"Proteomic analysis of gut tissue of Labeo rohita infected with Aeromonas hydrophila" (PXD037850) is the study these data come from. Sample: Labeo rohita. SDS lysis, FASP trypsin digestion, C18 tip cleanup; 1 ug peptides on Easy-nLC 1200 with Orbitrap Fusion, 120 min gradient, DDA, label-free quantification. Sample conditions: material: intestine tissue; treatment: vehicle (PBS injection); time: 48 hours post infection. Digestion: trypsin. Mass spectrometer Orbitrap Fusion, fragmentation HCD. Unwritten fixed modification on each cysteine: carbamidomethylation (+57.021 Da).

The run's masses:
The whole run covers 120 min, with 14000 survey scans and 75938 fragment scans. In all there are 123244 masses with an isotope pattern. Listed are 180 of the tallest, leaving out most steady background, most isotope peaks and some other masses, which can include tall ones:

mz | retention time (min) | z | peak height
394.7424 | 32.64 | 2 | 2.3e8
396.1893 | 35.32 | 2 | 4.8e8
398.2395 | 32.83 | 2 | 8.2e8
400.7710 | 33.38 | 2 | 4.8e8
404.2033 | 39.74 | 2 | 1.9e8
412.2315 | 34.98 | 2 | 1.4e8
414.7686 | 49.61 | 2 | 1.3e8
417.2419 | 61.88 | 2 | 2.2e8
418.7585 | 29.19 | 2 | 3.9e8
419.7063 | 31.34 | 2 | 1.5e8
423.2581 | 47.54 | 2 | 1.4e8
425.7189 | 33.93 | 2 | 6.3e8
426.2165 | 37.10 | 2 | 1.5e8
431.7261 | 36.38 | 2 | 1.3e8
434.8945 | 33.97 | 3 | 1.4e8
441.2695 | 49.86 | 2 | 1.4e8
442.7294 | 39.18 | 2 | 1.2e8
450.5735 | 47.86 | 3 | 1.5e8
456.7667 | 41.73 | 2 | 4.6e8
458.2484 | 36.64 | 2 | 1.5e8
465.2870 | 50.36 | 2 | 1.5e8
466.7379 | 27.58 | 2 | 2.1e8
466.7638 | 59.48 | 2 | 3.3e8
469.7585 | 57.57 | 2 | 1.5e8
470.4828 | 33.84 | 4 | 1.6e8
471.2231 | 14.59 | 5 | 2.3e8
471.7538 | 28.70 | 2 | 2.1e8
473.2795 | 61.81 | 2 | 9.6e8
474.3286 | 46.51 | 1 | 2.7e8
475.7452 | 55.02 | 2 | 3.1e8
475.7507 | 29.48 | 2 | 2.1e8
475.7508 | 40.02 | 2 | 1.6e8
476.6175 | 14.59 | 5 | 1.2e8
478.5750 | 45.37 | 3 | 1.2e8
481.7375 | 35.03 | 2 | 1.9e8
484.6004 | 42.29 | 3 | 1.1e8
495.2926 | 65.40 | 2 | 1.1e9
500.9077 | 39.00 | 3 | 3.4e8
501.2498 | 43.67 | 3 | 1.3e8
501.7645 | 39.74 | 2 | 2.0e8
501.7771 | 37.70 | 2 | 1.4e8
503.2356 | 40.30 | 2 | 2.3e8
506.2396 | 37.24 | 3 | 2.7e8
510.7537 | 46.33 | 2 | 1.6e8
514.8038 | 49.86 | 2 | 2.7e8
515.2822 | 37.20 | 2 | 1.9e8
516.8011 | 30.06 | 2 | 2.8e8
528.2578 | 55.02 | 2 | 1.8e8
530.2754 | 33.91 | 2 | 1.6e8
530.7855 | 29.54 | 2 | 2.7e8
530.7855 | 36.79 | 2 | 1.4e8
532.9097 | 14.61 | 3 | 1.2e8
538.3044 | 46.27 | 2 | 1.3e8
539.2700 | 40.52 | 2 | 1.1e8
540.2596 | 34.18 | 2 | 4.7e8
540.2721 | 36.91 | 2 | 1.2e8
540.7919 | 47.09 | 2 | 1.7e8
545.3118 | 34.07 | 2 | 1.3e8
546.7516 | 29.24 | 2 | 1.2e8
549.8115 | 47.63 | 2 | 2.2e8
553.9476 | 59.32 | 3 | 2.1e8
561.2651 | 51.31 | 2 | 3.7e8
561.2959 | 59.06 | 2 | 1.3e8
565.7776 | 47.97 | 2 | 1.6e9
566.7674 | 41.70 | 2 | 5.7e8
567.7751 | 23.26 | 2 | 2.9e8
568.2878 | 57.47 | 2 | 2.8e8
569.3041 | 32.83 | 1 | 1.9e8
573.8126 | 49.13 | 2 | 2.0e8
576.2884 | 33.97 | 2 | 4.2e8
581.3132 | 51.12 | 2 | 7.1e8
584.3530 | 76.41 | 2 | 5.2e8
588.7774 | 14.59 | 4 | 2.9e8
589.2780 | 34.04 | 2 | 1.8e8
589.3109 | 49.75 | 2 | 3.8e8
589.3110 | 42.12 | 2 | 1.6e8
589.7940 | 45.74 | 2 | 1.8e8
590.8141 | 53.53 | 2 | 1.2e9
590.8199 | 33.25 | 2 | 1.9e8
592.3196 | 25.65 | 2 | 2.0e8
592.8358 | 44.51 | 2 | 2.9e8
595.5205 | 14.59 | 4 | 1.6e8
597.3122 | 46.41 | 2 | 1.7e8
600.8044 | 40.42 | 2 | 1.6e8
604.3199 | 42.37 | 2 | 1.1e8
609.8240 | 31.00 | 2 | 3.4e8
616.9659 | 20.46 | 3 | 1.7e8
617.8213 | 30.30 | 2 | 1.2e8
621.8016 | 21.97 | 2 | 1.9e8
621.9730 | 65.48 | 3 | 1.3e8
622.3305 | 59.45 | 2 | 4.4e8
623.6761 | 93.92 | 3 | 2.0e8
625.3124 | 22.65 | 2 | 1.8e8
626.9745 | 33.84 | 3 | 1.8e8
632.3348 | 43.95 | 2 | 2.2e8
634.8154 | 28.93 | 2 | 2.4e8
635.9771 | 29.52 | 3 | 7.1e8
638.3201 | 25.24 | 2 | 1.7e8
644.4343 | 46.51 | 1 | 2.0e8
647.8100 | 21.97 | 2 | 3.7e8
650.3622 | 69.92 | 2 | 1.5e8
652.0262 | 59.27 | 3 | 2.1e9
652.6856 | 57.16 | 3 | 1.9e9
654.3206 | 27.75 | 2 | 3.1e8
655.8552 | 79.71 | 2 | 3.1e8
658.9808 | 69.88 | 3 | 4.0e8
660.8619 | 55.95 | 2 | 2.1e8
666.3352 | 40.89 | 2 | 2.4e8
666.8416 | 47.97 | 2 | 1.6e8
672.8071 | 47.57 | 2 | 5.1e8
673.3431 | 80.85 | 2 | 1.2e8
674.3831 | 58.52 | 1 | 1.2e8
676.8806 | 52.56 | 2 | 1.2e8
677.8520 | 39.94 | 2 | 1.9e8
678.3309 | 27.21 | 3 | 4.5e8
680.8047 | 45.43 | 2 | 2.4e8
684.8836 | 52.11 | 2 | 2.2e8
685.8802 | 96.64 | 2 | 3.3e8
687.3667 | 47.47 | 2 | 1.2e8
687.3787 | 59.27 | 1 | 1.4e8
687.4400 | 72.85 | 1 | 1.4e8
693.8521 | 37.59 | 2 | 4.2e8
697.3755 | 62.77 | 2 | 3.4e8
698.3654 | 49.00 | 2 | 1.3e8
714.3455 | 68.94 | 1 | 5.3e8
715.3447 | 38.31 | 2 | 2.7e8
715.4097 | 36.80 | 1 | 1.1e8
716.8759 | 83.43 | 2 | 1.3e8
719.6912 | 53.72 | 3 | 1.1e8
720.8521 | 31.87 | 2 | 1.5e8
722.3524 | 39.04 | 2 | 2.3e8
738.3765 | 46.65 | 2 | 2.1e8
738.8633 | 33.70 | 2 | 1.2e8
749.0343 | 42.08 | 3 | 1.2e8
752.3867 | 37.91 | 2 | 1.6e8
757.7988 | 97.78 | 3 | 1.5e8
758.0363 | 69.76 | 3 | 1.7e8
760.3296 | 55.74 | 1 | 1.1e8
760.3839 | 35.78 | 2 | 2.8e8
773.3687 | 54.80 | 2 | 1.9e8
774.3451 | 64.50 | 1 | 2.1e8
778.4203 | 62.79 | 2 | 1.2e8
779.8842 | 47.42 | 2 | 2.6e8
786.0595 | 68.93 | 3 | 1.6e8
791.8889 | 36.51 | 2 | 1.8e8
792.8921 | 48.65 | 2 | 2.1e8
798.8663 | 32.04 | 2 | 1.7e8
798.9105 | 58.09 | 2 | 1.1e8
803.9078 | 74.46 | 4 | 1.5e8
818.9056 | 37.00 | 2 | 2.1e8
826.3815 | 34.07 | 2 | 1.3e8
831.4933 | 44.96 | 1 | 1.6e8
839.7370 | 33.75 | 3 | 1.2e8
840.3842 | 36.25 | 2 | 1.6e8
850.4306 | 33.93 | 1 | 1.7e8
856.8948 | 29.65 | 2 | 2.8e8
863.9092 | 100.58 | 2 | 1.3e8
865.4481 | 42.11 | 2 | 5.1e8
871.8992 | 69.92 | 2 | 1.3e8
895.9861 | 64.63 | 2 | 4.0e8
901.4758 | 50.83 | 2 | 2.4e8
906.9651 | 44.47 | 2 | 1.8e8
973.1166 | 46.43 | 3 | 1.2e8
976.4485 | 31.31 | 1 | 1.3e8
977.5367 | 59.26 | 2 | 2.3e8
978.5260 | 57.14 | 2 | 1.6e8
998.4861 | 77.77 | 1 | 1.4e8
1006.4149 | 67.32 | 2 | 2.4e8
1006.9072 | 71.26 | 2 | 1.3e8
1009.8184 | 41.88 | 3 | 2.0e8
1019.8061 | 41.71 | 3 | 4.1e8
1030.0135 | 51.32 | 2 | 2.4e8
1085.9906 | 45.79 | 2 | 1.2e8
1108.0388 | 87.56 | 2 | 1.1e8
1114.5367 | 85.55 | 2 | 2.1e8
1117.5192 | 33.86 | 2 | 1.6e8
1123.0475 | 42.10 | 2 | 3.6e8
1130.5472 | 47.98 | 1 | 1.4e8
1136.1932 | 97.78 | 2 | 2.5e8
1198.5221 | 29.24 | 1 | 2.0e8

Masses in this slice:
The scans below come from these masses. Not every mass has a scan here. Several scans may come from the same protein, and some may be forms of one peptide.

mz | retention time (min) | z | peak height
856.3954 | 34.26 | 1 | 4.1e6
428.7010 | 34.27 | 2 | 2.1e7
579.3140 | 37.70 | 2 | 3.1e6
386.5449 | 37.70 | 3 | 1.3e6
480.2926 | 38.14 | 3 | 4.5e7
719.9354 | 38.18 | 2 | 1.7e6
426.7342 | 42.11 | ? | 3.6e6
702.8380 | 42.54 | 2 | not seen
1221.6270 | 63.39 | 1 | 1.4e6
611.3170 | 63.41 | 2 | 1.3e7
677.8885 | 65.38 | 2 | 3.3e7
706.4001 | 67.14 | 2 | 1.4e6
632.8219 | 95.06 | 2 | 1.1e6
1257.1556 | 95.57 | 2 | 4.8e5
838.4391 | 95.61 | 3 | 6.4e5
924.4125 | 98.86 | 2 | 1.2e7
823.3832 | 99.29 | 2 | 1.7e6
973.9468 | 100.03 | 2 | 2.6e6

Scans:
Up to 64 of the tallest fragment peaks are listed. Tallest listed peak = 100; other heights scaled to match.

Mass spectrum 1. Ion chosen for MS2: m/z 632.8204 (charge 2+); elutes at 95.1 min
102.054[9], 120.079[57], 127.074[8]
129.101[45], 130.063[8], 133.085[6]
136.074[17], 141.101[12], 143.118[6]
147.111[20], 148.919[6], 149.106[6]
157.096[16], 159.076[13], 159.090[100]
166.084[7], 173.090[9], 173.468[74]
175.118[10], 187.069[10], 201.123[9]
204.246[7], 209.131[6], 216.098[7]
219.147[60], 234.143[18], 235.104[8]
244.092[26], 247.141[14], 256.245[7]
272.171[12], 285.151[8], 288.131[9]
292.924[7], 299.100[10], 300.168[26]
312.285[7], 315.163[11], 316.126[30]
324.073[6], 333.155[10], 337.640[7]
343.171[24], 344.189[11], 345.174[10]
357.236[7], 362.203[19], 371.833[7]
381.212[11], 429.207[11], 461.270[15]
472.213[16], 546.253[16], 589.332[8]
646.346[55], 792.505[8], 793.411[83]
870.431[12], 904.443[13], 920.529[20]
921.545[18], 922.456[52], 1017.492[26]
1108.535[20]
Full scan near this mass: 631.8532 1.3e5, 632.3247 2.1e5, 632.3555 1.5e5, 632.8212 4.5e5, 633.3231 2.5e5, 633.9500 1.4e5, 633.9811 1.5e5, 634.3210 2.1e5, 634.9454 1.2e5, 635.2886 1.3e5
Fragment matches:
147.111,y1
234.143,y2
362.203,y3
461.270,y4
589.332,y5
646.346,y6
793.411,y7
922.456,y8
1108.535,y9
157.096,b1
343.171,b2
472.213,b3
344.189,y3-H2O
345.174,y3-NH3
315.163,y6-NH3(2+)
904.443,y8-H2O
546.253,y9-NH3(2+)
129.101,a1
216.098,QS internal
285.151,GQV internal
288.131,WE-CO internal
316.126,WE internal
333.155,FGQ internal
102.054,imm E
120.079,imm F
159.090,imm W
Interpretation: [Carbamyl]-LWEFGQVQSK, highly likely, 85%; alternatively something unlisted, less likely, 15%

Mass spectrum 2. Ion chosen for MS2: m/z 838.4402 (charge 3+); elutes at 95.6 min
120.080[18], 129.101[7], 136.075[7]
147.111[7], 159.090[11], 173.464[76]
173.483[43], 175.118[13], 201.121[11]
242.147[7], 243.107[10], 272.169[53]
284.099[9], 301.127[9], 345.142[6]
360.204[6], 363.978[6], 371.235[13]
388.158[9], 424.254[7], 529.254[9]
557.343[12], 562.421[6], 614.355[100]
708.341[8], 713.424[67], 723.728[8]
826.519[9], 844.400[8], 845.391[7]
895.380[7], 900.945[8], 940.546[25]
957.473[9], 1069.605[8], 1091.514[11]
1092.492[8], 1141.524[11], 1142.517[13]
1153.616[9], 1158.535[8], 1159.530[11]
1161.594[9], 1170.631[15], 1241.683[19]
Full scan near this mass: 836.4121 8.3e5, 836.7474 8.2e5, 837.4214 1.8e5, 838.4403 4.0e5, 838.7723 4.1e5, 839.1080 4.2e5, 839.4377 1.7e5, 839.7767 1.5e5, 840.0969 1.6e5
Fragment matches:
175.118,y1
272.169,y2
371.235,y3
557.343,y5
614.355,y6
713.424,y7
826.519,y8
940.546,y9
1069.605,y10
1170.631,y11
1241.683,y12
301.127,b2
388.158,b3
844.400,b7
957.473,b8
1159.530,b10
1153.616,y11-NH3
284.099,b2-NH3
1141.524,b10-H2O
1142.517,b10-NH3
201.121,SL internal
242.147,QI internal
243.107,NQ internal
159.090,imm W
Interpretation: WNSLTNQIDSIATENLVGSVVPR, almost certain, 99%

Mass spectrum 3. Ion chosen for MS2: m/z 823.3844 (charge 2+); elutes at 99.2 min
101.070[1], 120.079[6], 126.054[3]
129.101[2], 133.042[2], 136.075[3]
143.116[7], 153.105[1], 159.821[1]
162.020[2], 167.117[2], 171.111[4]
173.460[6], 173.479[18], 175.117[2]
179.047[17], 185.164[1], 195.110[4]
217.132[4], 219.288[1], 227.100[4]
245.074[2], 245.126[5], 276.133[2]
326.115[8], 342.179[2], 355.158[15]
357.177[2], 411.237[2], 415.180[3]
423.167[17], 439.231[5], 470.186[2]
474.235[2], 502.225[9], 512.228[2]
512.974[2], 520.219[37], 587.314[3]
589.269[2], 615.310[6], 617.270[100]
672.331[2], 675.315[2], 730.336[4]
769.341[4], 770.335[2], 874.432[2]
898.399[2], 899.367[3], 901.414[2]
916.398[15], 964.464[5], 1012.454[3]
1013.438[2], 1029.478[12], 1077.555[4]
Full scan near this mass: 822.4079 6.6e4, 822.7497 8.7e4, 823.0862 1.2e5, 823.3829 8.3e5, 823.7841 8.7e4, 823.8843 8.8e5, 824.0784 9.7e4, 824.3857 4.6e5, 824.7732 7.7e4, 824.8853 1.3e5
Fragment matches:
179.047,y1
326.115,y2
423.167,y3
520.219,y4
617.270,y5
171.111,b2
415.180,b4
512.228,b5
916.398,b8
1029.478,b9
899.367,b8-NH3
1012.454,b9-NH3
143.116,a2
167.117,PP-CO internal
195.110,PP internal
217.132,PF-CO internal
227.100,PE internal
245.074,ED internal
245.126,PF internal
276.133,QF internal
342.179,PPF internal
355.158,PEQ internal
439.231,PPPF internal
470.186,DPEQ internal
502.225,PEQF internal
615.310,PEQFI internal
101.070,imm Q
120.079,imm F
133.042,imm C(cam)
Interpretation: GIEDPEQFIPPPFC, almost certain, 99%

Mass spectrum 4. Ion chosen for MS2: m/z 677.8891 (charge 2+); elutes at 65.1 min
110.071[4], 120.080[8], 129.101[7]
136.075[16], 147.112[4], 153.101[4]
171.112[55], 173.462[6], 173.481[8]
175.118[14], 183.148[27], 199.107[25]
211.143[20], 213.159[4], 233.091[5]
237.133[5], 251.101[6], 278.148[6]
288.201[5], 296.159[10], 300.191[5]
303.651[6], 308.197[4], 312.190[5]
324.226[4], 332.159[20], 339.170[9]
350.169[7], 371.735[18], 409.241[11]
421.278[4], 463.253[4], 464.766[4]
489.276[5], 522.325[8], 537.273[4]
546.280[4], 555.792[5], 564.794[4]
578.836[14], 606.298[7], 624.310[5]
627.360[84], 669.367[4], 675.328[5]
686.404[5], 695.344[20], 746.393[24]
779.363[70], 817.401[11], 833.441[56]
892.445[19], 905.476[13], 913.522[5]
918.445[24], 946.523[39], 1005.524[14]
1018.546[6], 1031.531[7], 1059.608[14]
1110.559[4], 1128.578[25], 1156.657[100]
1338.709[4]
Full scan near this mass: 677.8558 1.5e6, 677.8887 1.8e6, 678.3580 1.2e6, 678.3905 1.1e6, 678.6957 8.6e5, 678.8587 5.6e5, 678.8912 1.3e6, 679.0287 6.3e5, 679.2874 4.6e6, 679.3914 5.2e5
Fragment matches:
175.118,y1
489.276,y5
833.441,y9
946.523,y10
1059.608,y11
1156.657,y12
578.836,y12(2+)
627.360,y13(2+)
199.107,b2
296.159,b3
409.241,b4
522.325,b5
464.766,y10-H2O(2+)
278.148,b3-H2O
171.112,a2
669.367,parent-NH3(2+)
183.148,PL-CO internal
211.143,PL internal
308.197,PPL internal
324.226,PLL internal
421.278,PPLL internal
Interpretation: TPPLLSGSLGVSAR, almost certain, 99%

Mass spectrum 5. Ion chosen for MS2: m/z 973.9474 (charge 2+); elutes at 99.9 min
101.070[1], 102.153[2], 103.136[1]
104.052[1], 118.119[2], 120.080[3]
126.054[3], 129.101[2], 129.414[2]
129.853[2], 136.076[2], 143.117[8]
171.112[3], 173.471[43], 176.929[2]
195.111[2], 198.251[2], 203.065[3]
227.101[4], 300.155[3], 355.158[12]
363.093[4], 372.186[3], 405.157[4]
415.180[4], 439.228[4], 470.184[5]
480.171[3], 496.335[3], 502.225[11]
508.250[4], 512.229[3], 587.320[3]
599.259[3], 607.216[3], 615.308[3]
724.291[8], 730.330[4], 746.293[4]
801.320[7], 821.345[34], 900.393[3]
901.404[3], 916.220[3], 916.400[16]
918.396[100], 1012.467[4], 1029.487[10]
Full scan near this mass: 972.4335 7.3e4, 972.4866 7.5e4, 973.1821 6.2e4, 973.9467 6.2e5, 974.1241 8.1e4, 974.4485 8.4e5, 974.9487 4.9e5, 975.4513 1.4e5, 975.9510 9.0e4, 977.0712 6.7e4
Compared with scan 3, the neutral mass is about 301.13 Da heavier. The peaks in common include scan 3's b2, b4, b5, b8 and b9. Moved by the same mass: scan 3's y1 to 480.171 (y4 here), y3 to 724.291 (y6 here), y4 to 821.345 (y7 here), y5 to 918.396 (y8 here).
Fragment matches:
480.171,y4
724.291,y6
821.345,y7
918.396,y8
171.112,b2
300.155,b3
415.180,b4
512.229,b5
916.400,b8
1029.487,b9
900.393,y8-H2O
1012.467,b9-NH3
143.117,a2
195.111,PP internal
203.065,SD internal
227.101,PE internal
355.158,PEQ internal
363.093,CSD internal
405.157,PFC internal
439.228,PPPF internal
470.184,DPEQ internal
502.225,PEQF internal
599.259,PPPFC internal
607.216,PFCSD internal
615.308,PEQFI internal
101.070,imm Q
120.080,imm F
901.404,y8-H2O M+1
Interpretation: GIEDPEQFIPPPFCSDV, almost certain, 99%

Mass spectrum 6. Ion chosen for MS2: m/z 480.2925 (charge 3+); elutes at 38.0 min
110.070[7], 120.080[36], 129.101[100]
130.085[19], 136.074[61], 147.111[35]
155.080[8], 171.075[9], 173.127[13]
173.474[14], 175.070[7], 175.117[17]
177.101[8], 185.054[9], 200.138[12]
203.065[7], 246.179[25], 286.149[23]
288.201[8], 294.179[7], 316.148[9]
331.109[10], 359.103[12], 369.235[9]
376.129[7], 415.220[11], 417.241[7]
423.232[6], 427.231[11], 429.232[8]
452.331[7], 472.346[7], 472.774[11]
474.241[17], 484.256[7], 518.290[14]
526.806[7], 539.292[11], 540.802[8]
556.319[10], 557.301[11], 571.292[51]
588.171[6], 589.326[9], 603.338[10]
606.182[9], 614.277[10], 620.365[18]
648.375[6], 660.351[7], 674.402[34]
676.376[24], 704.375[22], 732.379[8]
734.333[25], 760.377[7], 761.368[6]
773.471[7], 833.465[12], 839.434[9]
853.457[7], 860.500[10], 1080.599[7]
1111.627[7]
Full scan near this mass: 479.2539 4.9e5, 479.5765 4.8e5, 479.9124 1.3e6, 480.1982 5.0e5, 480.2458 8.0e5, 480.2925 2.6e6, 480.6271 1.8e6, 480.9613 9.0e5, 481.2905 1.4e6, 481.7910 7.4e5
Fragment matches:
147.111,y1
246.179,y2
472.346,y4
674.402,y6
773.471,y7
860.500,y8
1111.627,y11
556.319,y11(2+)
620.365,y12(2+)
200.138,b2
484.256,b10(2+)
1080.599,b11
540.802,b11(2+)
129.101,y1-H2O
130.085,y1-NH3
648.375,b7-H2O
316.148,SDL internal
429.232,SDLI internal
Interpretation: AKKPGPSVSDLIVK, almost certain, 99%

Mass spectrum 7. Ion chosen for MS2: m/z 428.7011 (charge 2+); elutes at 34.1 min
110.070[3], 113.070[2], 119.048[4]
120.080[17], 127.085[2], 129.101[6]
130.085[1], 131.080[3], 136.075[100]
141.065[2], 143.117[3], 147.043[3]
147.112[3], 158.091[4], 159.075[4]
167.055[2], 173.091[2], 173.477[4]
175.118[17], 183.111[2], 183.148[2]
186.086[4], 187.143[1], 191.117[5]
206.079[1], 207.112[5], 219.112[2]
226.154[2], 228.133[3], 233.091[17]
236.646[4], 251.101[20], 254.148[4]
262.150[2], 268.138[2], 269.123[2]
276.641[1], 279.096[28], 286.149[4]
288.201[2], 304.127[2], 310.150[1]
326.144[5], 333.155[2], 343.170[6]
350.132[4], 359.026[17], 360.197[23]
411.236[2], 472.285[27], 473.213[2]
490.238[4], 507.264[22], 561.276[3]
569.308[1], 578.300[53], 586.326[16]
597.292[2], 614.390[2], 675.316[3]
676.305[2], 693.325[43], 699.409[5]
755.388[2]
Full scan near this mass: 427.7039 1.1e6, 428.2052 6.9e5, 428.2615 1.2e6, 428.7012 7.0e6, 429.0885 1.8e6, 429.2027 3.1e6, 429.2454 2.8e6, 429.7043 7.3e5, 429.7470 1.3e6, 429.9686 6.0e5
Fragment matches:
175.118,y1
360.197,y3
507.264,y4
578.300,y5
693.325,y6
279.096,b2
350.132,b3
158.091,y1-NH3
286.149,y2-NH3
343.170,y3-NH3
490.238,y4-NH3
561.276,y5-NH3
675.316,y6-H2O
676.305,y6-NH3
251.101,a2
186.086,GQ internal
191.117,AF-CO internal
219.112,AF internal
333.155,FGQ internal
120.080,imm F
136.075,imm Y
Interpretation: YDAFGQR, almost certain, 99%

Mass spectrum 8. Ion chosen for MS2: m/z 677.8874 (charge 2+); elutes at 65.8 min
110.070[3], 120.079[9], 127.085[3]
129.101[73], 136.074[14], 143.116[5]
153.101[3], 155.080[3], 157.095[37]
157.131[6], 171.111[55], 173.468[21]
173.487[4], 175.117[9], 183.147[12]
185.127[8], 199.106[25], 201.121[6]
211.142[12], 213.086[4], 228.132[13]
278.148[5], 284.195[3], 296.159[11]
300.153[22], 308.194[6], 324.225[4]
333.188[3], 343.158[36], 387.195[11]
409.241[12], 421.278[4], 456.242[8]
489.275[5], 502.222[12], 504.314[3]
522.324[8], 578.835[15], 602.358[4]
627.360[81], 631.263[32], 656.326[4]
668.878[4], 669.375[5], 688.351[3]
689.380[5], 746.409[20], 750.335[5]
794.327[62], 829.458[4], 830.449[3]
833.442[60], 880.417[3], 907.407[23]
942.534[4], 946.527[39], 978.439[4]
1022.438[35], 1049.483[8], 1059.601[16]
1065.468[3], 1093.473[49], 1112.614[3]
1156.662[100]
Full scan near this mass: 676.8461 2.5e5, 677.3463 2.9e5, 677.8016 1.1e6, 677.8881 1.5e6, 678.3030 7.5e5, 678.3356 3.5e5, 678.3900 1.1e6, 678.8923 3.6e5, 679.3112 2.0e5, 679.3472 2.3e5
The same precursor as scan 4. Recurring here: that scan's y1, y5, y9, y10, y11, y12, y12(2+) and y13(2+).
Fragment matches:
175.117,y1
333.188,y3
489.275,y5
602.358,y6
746.409,y8
833.442,y9
946.527,y10
1059.601,y11
1156.662,y12
578.835,y12(2+)
627.360,y13(2+)
199.106,b2
296.159,b3
409.241,b4
522.324,b5
278.148,b3-H2O
504.314,b5-H2O
171.111,a2
668.878,parent-H2O(2+)
669.375,parent-NH3(2+)
129.101,GV-CO internal
157.095,GV internal
183.147,PL-CO internal
201.121,LS internal
211.142,PL internal
308.194,PPL internal
324.225,PLL internal
421.278,PPLL internal
Interpretation: TPPLLSGSLGVSAR, almost certain, 99%

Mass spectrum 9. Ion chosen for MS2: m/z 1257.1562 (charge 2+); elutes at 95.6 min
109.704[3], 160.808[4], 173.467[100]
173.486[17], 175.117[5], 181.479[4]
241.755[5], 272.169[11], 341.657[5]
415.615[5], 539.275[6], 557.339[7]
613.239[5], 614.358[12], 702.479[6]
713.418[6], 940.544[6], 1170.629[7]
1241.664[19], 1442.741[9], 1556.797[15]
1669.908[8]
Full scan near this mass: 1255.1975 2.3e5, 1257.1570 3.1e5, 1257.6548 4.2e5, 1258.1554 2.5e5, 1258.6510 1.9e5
Same neutral mass as scan 2, in a different charge state and at about the same time. Recurring here: that scan's y1, y2, y5, y6, y7, y9, y11 and y12.
Fragment matches:
175.117,y1
272.169,y2
557.339,y5
614.358,y6
713.418,y7
940.544,y9
1170.629,y11
1241.664,y12
1556.797,y15
1669.908,y16
Interpretation: WNSLTNQIDSIATENLVGSVVPR, highly likely, 90%

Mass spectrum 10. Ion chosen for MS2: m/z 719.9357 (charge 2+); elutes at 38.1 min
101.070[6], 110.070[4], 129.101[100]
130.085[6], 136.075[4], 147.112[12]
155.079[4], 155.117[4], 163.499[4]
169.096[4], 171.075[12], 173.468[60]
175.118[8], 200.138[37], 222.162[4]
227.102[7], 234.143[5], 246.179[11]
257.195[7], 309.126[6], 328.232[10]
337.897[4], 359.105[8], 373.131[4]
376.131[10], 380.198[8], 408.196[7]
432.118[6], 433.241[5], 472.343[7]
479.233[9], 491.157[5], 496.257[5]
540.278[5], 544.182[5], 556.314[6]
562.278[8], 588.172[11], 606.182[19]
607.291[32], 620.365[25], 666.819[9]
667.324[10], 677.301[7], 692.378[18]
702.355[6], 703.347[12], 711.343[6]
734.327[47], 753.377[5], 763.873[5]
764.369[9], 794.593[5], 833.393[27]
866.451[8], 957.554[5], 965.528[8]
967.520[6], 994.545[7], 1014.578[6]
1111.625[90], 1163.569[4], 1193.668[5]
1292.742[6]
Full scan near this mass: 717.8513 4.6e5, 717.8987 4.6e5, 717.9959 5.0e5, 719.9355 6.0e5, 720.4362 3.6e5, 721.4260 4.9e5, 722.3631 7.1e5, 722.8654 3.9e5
Same neutral mass as scan 6, in a different charge state and at about the same time. Shared peaks include that scan's b2, y1, y2, y4, y11, y11(2+) and y12(2+).
Fragment matches:
147.112,y1
246.179,y2
472.343,y4
957.554,y9
1014.578,y10
1111.625,y11
556.314,y11(2+)
620.365,y12(2+)
200.138,b2
328.232,b3
967.520,b10
1193.668,b12
1292.742,b13
129.101,y1-H2O
130.085,y1-NH3
Interpretation: AKKPGPSVSDLIVK, almost certain, 99%

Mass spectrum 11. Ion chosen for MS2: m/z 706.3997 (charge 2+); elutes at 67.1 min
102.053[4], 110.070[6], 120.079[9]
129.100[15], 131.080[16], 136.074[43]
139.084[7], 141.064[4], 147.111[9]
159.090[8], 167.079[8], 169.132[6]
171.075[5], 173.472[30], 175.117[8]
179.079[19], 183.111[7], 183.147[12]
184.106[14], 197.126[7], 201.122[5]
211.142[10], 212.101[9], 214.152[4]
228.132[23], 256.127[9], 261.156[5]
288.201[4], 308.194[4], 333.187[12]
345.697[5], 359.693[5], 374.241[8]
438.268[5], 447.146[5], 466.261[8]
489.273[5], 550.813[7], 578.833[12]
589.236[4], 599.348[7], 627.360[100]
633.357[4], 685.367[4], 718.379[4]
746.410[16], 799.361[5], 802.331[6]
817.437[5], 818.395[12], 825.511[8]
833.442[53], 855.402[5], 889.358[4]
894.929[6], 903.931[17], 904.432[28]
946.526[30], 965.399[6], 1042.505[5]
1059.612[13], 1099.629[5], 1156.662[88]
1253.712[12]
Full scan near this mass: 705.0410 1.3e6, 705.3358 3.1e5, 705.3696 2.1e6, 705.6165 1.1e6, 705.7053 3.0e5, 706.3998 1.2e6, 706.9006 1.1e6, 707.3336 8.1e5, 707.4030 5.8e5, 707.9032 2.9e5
Relative to scan 4, the neutral mass is about 57.02 Da heavier. Recurring here: that scan's y1, y5, y9, y10, y11, y12, y12(2+) and y13(2+). Moved by the same mass: scan 4's b2 to 256.127 (b3 here), b4 to 466.261 (b5 here).
Fragment matches:
175.117,y1
333.187,y3
489.273,y5
746.410,y8
833.442,y9
946.526,y10
1059.612,y11
1156.662,y12
578.833,y12(2+)
1253.712,y13
627.360,y13(2+)
256.127,b3
466.261,b5
141.064,b2-H2O
131.080,a2
228.132,a3
438.268,a5
183.111,LS-H2O internal
183.147,PL-CO internal
201.122,LS internal
211.142,PL internal
308.194,PPL internal
Interpretation: GTPPLLSGSLGVSAR, almost certain, 99%

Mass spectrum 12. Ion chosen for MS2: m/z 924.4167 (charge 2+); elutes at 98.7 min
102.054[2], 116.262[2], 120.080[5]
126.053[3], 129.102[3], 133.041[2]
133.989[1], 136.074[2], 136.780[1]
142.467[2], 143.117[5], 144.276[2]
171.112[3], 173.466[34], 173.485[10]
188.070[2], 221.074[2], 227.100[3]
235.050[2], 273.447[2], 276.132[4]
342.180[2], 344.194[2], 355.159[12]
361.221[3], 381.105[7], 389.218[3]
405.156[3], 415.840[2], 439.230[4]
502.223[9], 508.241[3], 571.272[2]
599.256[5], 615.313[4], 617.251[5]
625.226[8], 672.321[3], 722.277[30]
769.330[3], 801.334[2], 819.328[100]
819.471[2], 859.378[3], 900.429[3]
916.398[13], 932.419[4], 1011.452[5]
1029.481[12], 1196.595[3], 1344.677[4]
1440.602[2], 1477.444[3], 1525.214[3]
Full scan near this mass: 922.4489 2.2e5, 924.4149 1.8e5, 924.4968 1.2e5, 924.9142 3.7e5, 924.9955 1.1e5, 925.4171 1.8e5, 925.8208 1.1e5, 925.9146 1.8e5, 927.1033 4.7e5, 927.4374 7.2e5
Against scan 5, this peptide measures about 99.06 Da lighter. Shared peaks include scan 5's b2, b8 and b9. Moved by the same mass: scan 5's y4 to 381.105 (y3 here), y6 to 625.226 (y5 here), y7 to 722.277 (y6 here), y8 to 819.328 (y7 here).
Fragment matches:
221.074,y2
381.105,y3
625.226,y5
722.277,y6
819.328,y7
932.419,y8
171.112,b2
769.330,b7
916.398,b8
1029.481,b9
143.117,a2
227.100,PE internal
276.132,QF internal
342.180,PPF internal
355.159,PEQ internal
389.218,QFI internal
405.156,PFC internal
439.230,PPPF internal
502.223,PEQF internal
599.256,PPPFC internal
615.313,PEQFI internal
102.054,imm E
120.080,imm F
133.041,imm C(cam)
Interpretation: GIEDPEQFIPPPFCSD, almost certain, 99%

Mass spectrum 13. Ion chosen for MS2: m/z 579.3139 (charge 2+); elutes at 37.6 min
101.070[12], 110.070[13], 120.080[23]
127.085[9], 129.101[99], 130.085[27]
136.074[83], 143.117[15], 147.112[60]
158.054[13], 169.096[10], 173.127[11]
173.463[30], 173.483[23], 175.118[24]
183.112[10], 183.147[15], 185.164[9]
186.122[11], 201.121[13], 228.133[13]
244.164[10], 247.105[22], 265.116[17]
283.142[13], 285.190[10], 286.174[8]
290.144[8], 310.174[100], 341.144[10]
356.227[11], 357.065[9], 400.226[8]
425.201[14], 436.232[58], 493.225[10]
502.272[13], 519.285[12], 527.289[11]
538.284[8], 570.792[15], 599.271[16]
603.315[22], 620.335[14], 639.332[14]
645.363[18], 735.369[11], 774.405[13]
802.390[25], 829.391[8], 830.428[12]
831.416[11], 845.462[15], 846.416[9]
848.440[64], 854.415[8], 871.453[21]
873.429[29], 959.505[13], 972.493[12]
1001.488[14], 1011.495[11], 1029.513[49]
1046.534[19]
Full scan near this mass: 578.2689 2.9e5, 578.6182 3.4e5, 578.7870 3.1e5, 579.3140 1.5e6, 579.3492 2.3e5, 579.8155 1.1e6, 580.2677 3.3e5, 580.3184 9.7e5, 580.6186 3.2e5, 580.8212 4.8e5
Fragment matches:
147.112,y1
310.174,y2
425.201,y3
538.284,y4
639.332,y5
802.390,y6
873.429,y7
972.493,y8
1029.513,y9
186.122,b2
285.190,b3
356.227,b4
519.285,b5
620.335,b6
848.440,b8
1011.495,b9
129.101,y1-H2O
130.085,y1-NH3
169.096,b2-NH3
603.315,b6-NH3
830.428,b8-H2O
831.416,b8-NH3
570.792,parent-NH3(2+)
228.133,GVA internal
247.105,YT-H2O internal
265.116,YT internal
493.225,YTID internal
136.074,imm Y
Interpretation: KGVAYTIDYK, almost certain, 99%

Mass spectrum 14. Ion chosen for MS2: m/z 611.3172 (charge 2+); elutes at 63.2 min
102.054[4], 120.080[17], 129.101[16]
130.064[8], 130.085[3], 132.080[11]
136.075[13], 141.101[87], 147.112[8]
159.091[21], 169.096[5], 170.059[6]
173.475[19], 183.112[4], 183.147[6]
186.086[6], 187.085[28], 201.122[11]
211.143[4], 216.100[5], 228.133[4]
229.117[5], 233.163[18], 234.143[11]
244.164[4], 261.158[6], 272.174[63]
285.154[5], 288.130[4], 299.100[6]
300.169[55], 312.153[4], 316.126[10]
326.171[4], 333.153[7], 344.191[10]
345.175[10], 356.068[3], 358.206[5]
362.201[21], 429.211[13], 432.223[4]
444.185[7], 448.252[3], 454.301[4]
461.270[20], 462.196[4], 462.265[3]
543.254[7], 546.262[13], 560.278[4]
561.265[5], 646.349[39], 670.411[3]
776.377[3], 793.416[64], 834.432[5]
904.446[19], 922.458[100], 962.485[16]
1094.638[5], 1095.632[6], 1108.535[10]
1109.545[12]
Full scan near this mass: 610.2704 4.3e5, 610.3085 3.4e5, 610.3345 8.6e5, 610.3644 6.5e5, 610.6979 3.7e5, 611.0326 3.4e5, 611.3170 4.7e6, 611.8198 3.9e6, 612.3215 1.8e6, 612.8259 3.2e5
Against scan 1, this peptide measures about 43.01 Da lighter. Shared peaks include that scan's y1, y2, y3, y4, y6, y7, y8 and y9. Shifted by that mass: scan 1's b2 to 300.169, b3 to 429.211.
Fragment matches:
147.112,y1
234.143,y2
362.201,y3
461.270,y4
646.349,y6
793.416,y7
922.458,y8
1108.535,y9
300.169,b2
429.211,b3
129.101,y1-H2O
130.085,y1-NH3
344.191,y3-H2O
345.175,y3-NH3
904.446,y8-H2O
546.262,y9-NH3(2+)
272.174,a2
186.086,GQ internal
228.133,QV internal
285.154,GQV internal
316.126,WE internal
333.153,FGQ internal
432.223,FGQV internal
462.196,EFGQ internal
102.054,imm E
120.080,imm F
159.091,imm W
1109.545,y9 M+1
Interpretation: LWEFGQVQSK, almost certain, 99%

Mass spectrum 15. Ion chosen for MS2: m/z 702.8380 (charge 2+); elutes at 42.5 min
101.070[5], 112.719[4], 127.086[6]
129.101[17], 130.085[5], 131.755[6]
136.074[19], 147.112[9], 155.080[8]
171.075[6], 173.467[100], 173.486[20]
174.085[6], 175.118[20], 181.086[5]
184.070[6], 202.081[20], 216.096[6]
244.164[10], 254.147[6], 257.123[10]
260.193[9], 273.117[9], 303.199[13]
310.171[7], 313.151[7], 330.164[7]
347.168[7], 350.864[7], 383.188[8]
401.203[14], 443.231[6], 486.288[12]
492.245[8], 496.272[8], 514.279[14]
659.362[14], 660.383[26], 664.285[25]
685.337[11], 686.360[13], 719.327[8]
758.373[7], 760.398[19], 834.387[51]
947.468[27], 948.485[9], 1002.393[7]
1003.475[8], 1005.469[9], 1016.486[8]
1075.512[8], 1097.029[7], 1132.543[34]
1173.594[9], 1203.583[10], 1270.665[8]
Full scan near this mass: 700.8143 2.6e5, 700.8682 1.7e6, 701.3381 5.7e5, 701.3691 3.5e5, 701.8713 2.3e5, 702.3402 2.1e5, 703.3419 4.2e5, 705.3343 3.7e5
Fragment matches:
175.118,y1
664.285,y6
834.387,y8
947.468,y9
1132.543,y11
1203.583,y12
202.081,b2
273.117,b3
184.070,b2-H2O
174.085,a2
216.096,SAG internal
257.123,AGQ internal
101.070,imm Q
Interpretation: NSAGQLGLGDTTDR, almost certain, 99%

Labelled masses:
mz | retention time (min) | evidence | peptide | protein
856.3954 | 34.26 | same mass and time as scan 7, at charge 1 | YDAFGQR | Alpha-kinase 1 (A0A498NF89)
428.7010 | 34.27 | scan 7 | YDAFGQR | Alpha-kinase 1 (A0A498NF89)
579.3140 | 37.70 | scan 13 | KGVAYTIDYK | Alpha-kinase 1 (A0A498NF89)
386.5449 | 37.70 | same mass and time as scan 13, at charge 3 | KGVAYTIDYK | Alpha-kinase 1 (A0A498NF89)
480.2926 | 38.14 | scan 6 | AKKPGPSVSDLIVK | Histone H1 (A0A498L675)
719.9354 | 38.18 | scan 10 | AKKPGPSVSDLIVK | Histone H1 (A0A498L675)
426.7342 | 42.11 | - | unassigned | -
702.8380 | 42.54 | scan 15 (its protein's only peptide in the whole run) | NSAGQLGLGDTTDR | Putative E3 ubiquitin-ligase HERC4 (A0A498LL51) (rests on one peptide)
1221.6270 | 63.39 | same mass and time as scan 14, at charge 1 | LWEFGQVQSK | Alpha-kinase 1 (A0A498NF89)
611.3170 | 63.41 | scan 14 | LWEFGQVQSK | Alpha-kinase 1 (A0A498NF89)
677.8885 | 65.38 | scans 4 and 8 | TPPLLSGSLGVSAR | Alpha-kinase 1 (A0A498NF89)
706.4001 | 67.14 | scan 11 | GTPPLLSGSLGVSAR | Alpha-kinase 1 (A0A498NF89)
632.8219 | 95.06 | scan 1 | [Carbamyl]-LWEFGQVQSK | Alpha-kinase 1 (A0A498NF89)
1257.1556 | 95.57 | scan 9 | WNSLTNQIDSIATENLVGSVVPR | Regucalcin (A0A498NNC6)
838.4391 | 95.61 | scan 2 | WNSLTNQIDSIATENLVGSVVPR | Regucalcin (A0A498NNC6)
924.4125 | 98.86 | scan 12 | GIEDPEQFIPPPFCSD | Alpha-kinase 1 (A0A498NF89)
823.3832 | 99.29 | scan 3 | GIEDPEQFIPPPFC | Alpha-kinase 1 (A0A498NF89)
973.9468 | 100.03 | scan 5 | GIEDPEQFIPPPFCSDV | Alpha-kinase 1 (A0A498NF89)

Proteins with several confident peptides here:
- Scans 1, 3, 4, 5, 7, 8, 11, 12, 13 and 14: 8 peptides of Alpha-kinase 1 (ROHU_018253, A0A498NF89). These scans cover residues 973-987, 999-1005, 1008-1017, 1029-1038 and 1128-1144 of its 1158 residues.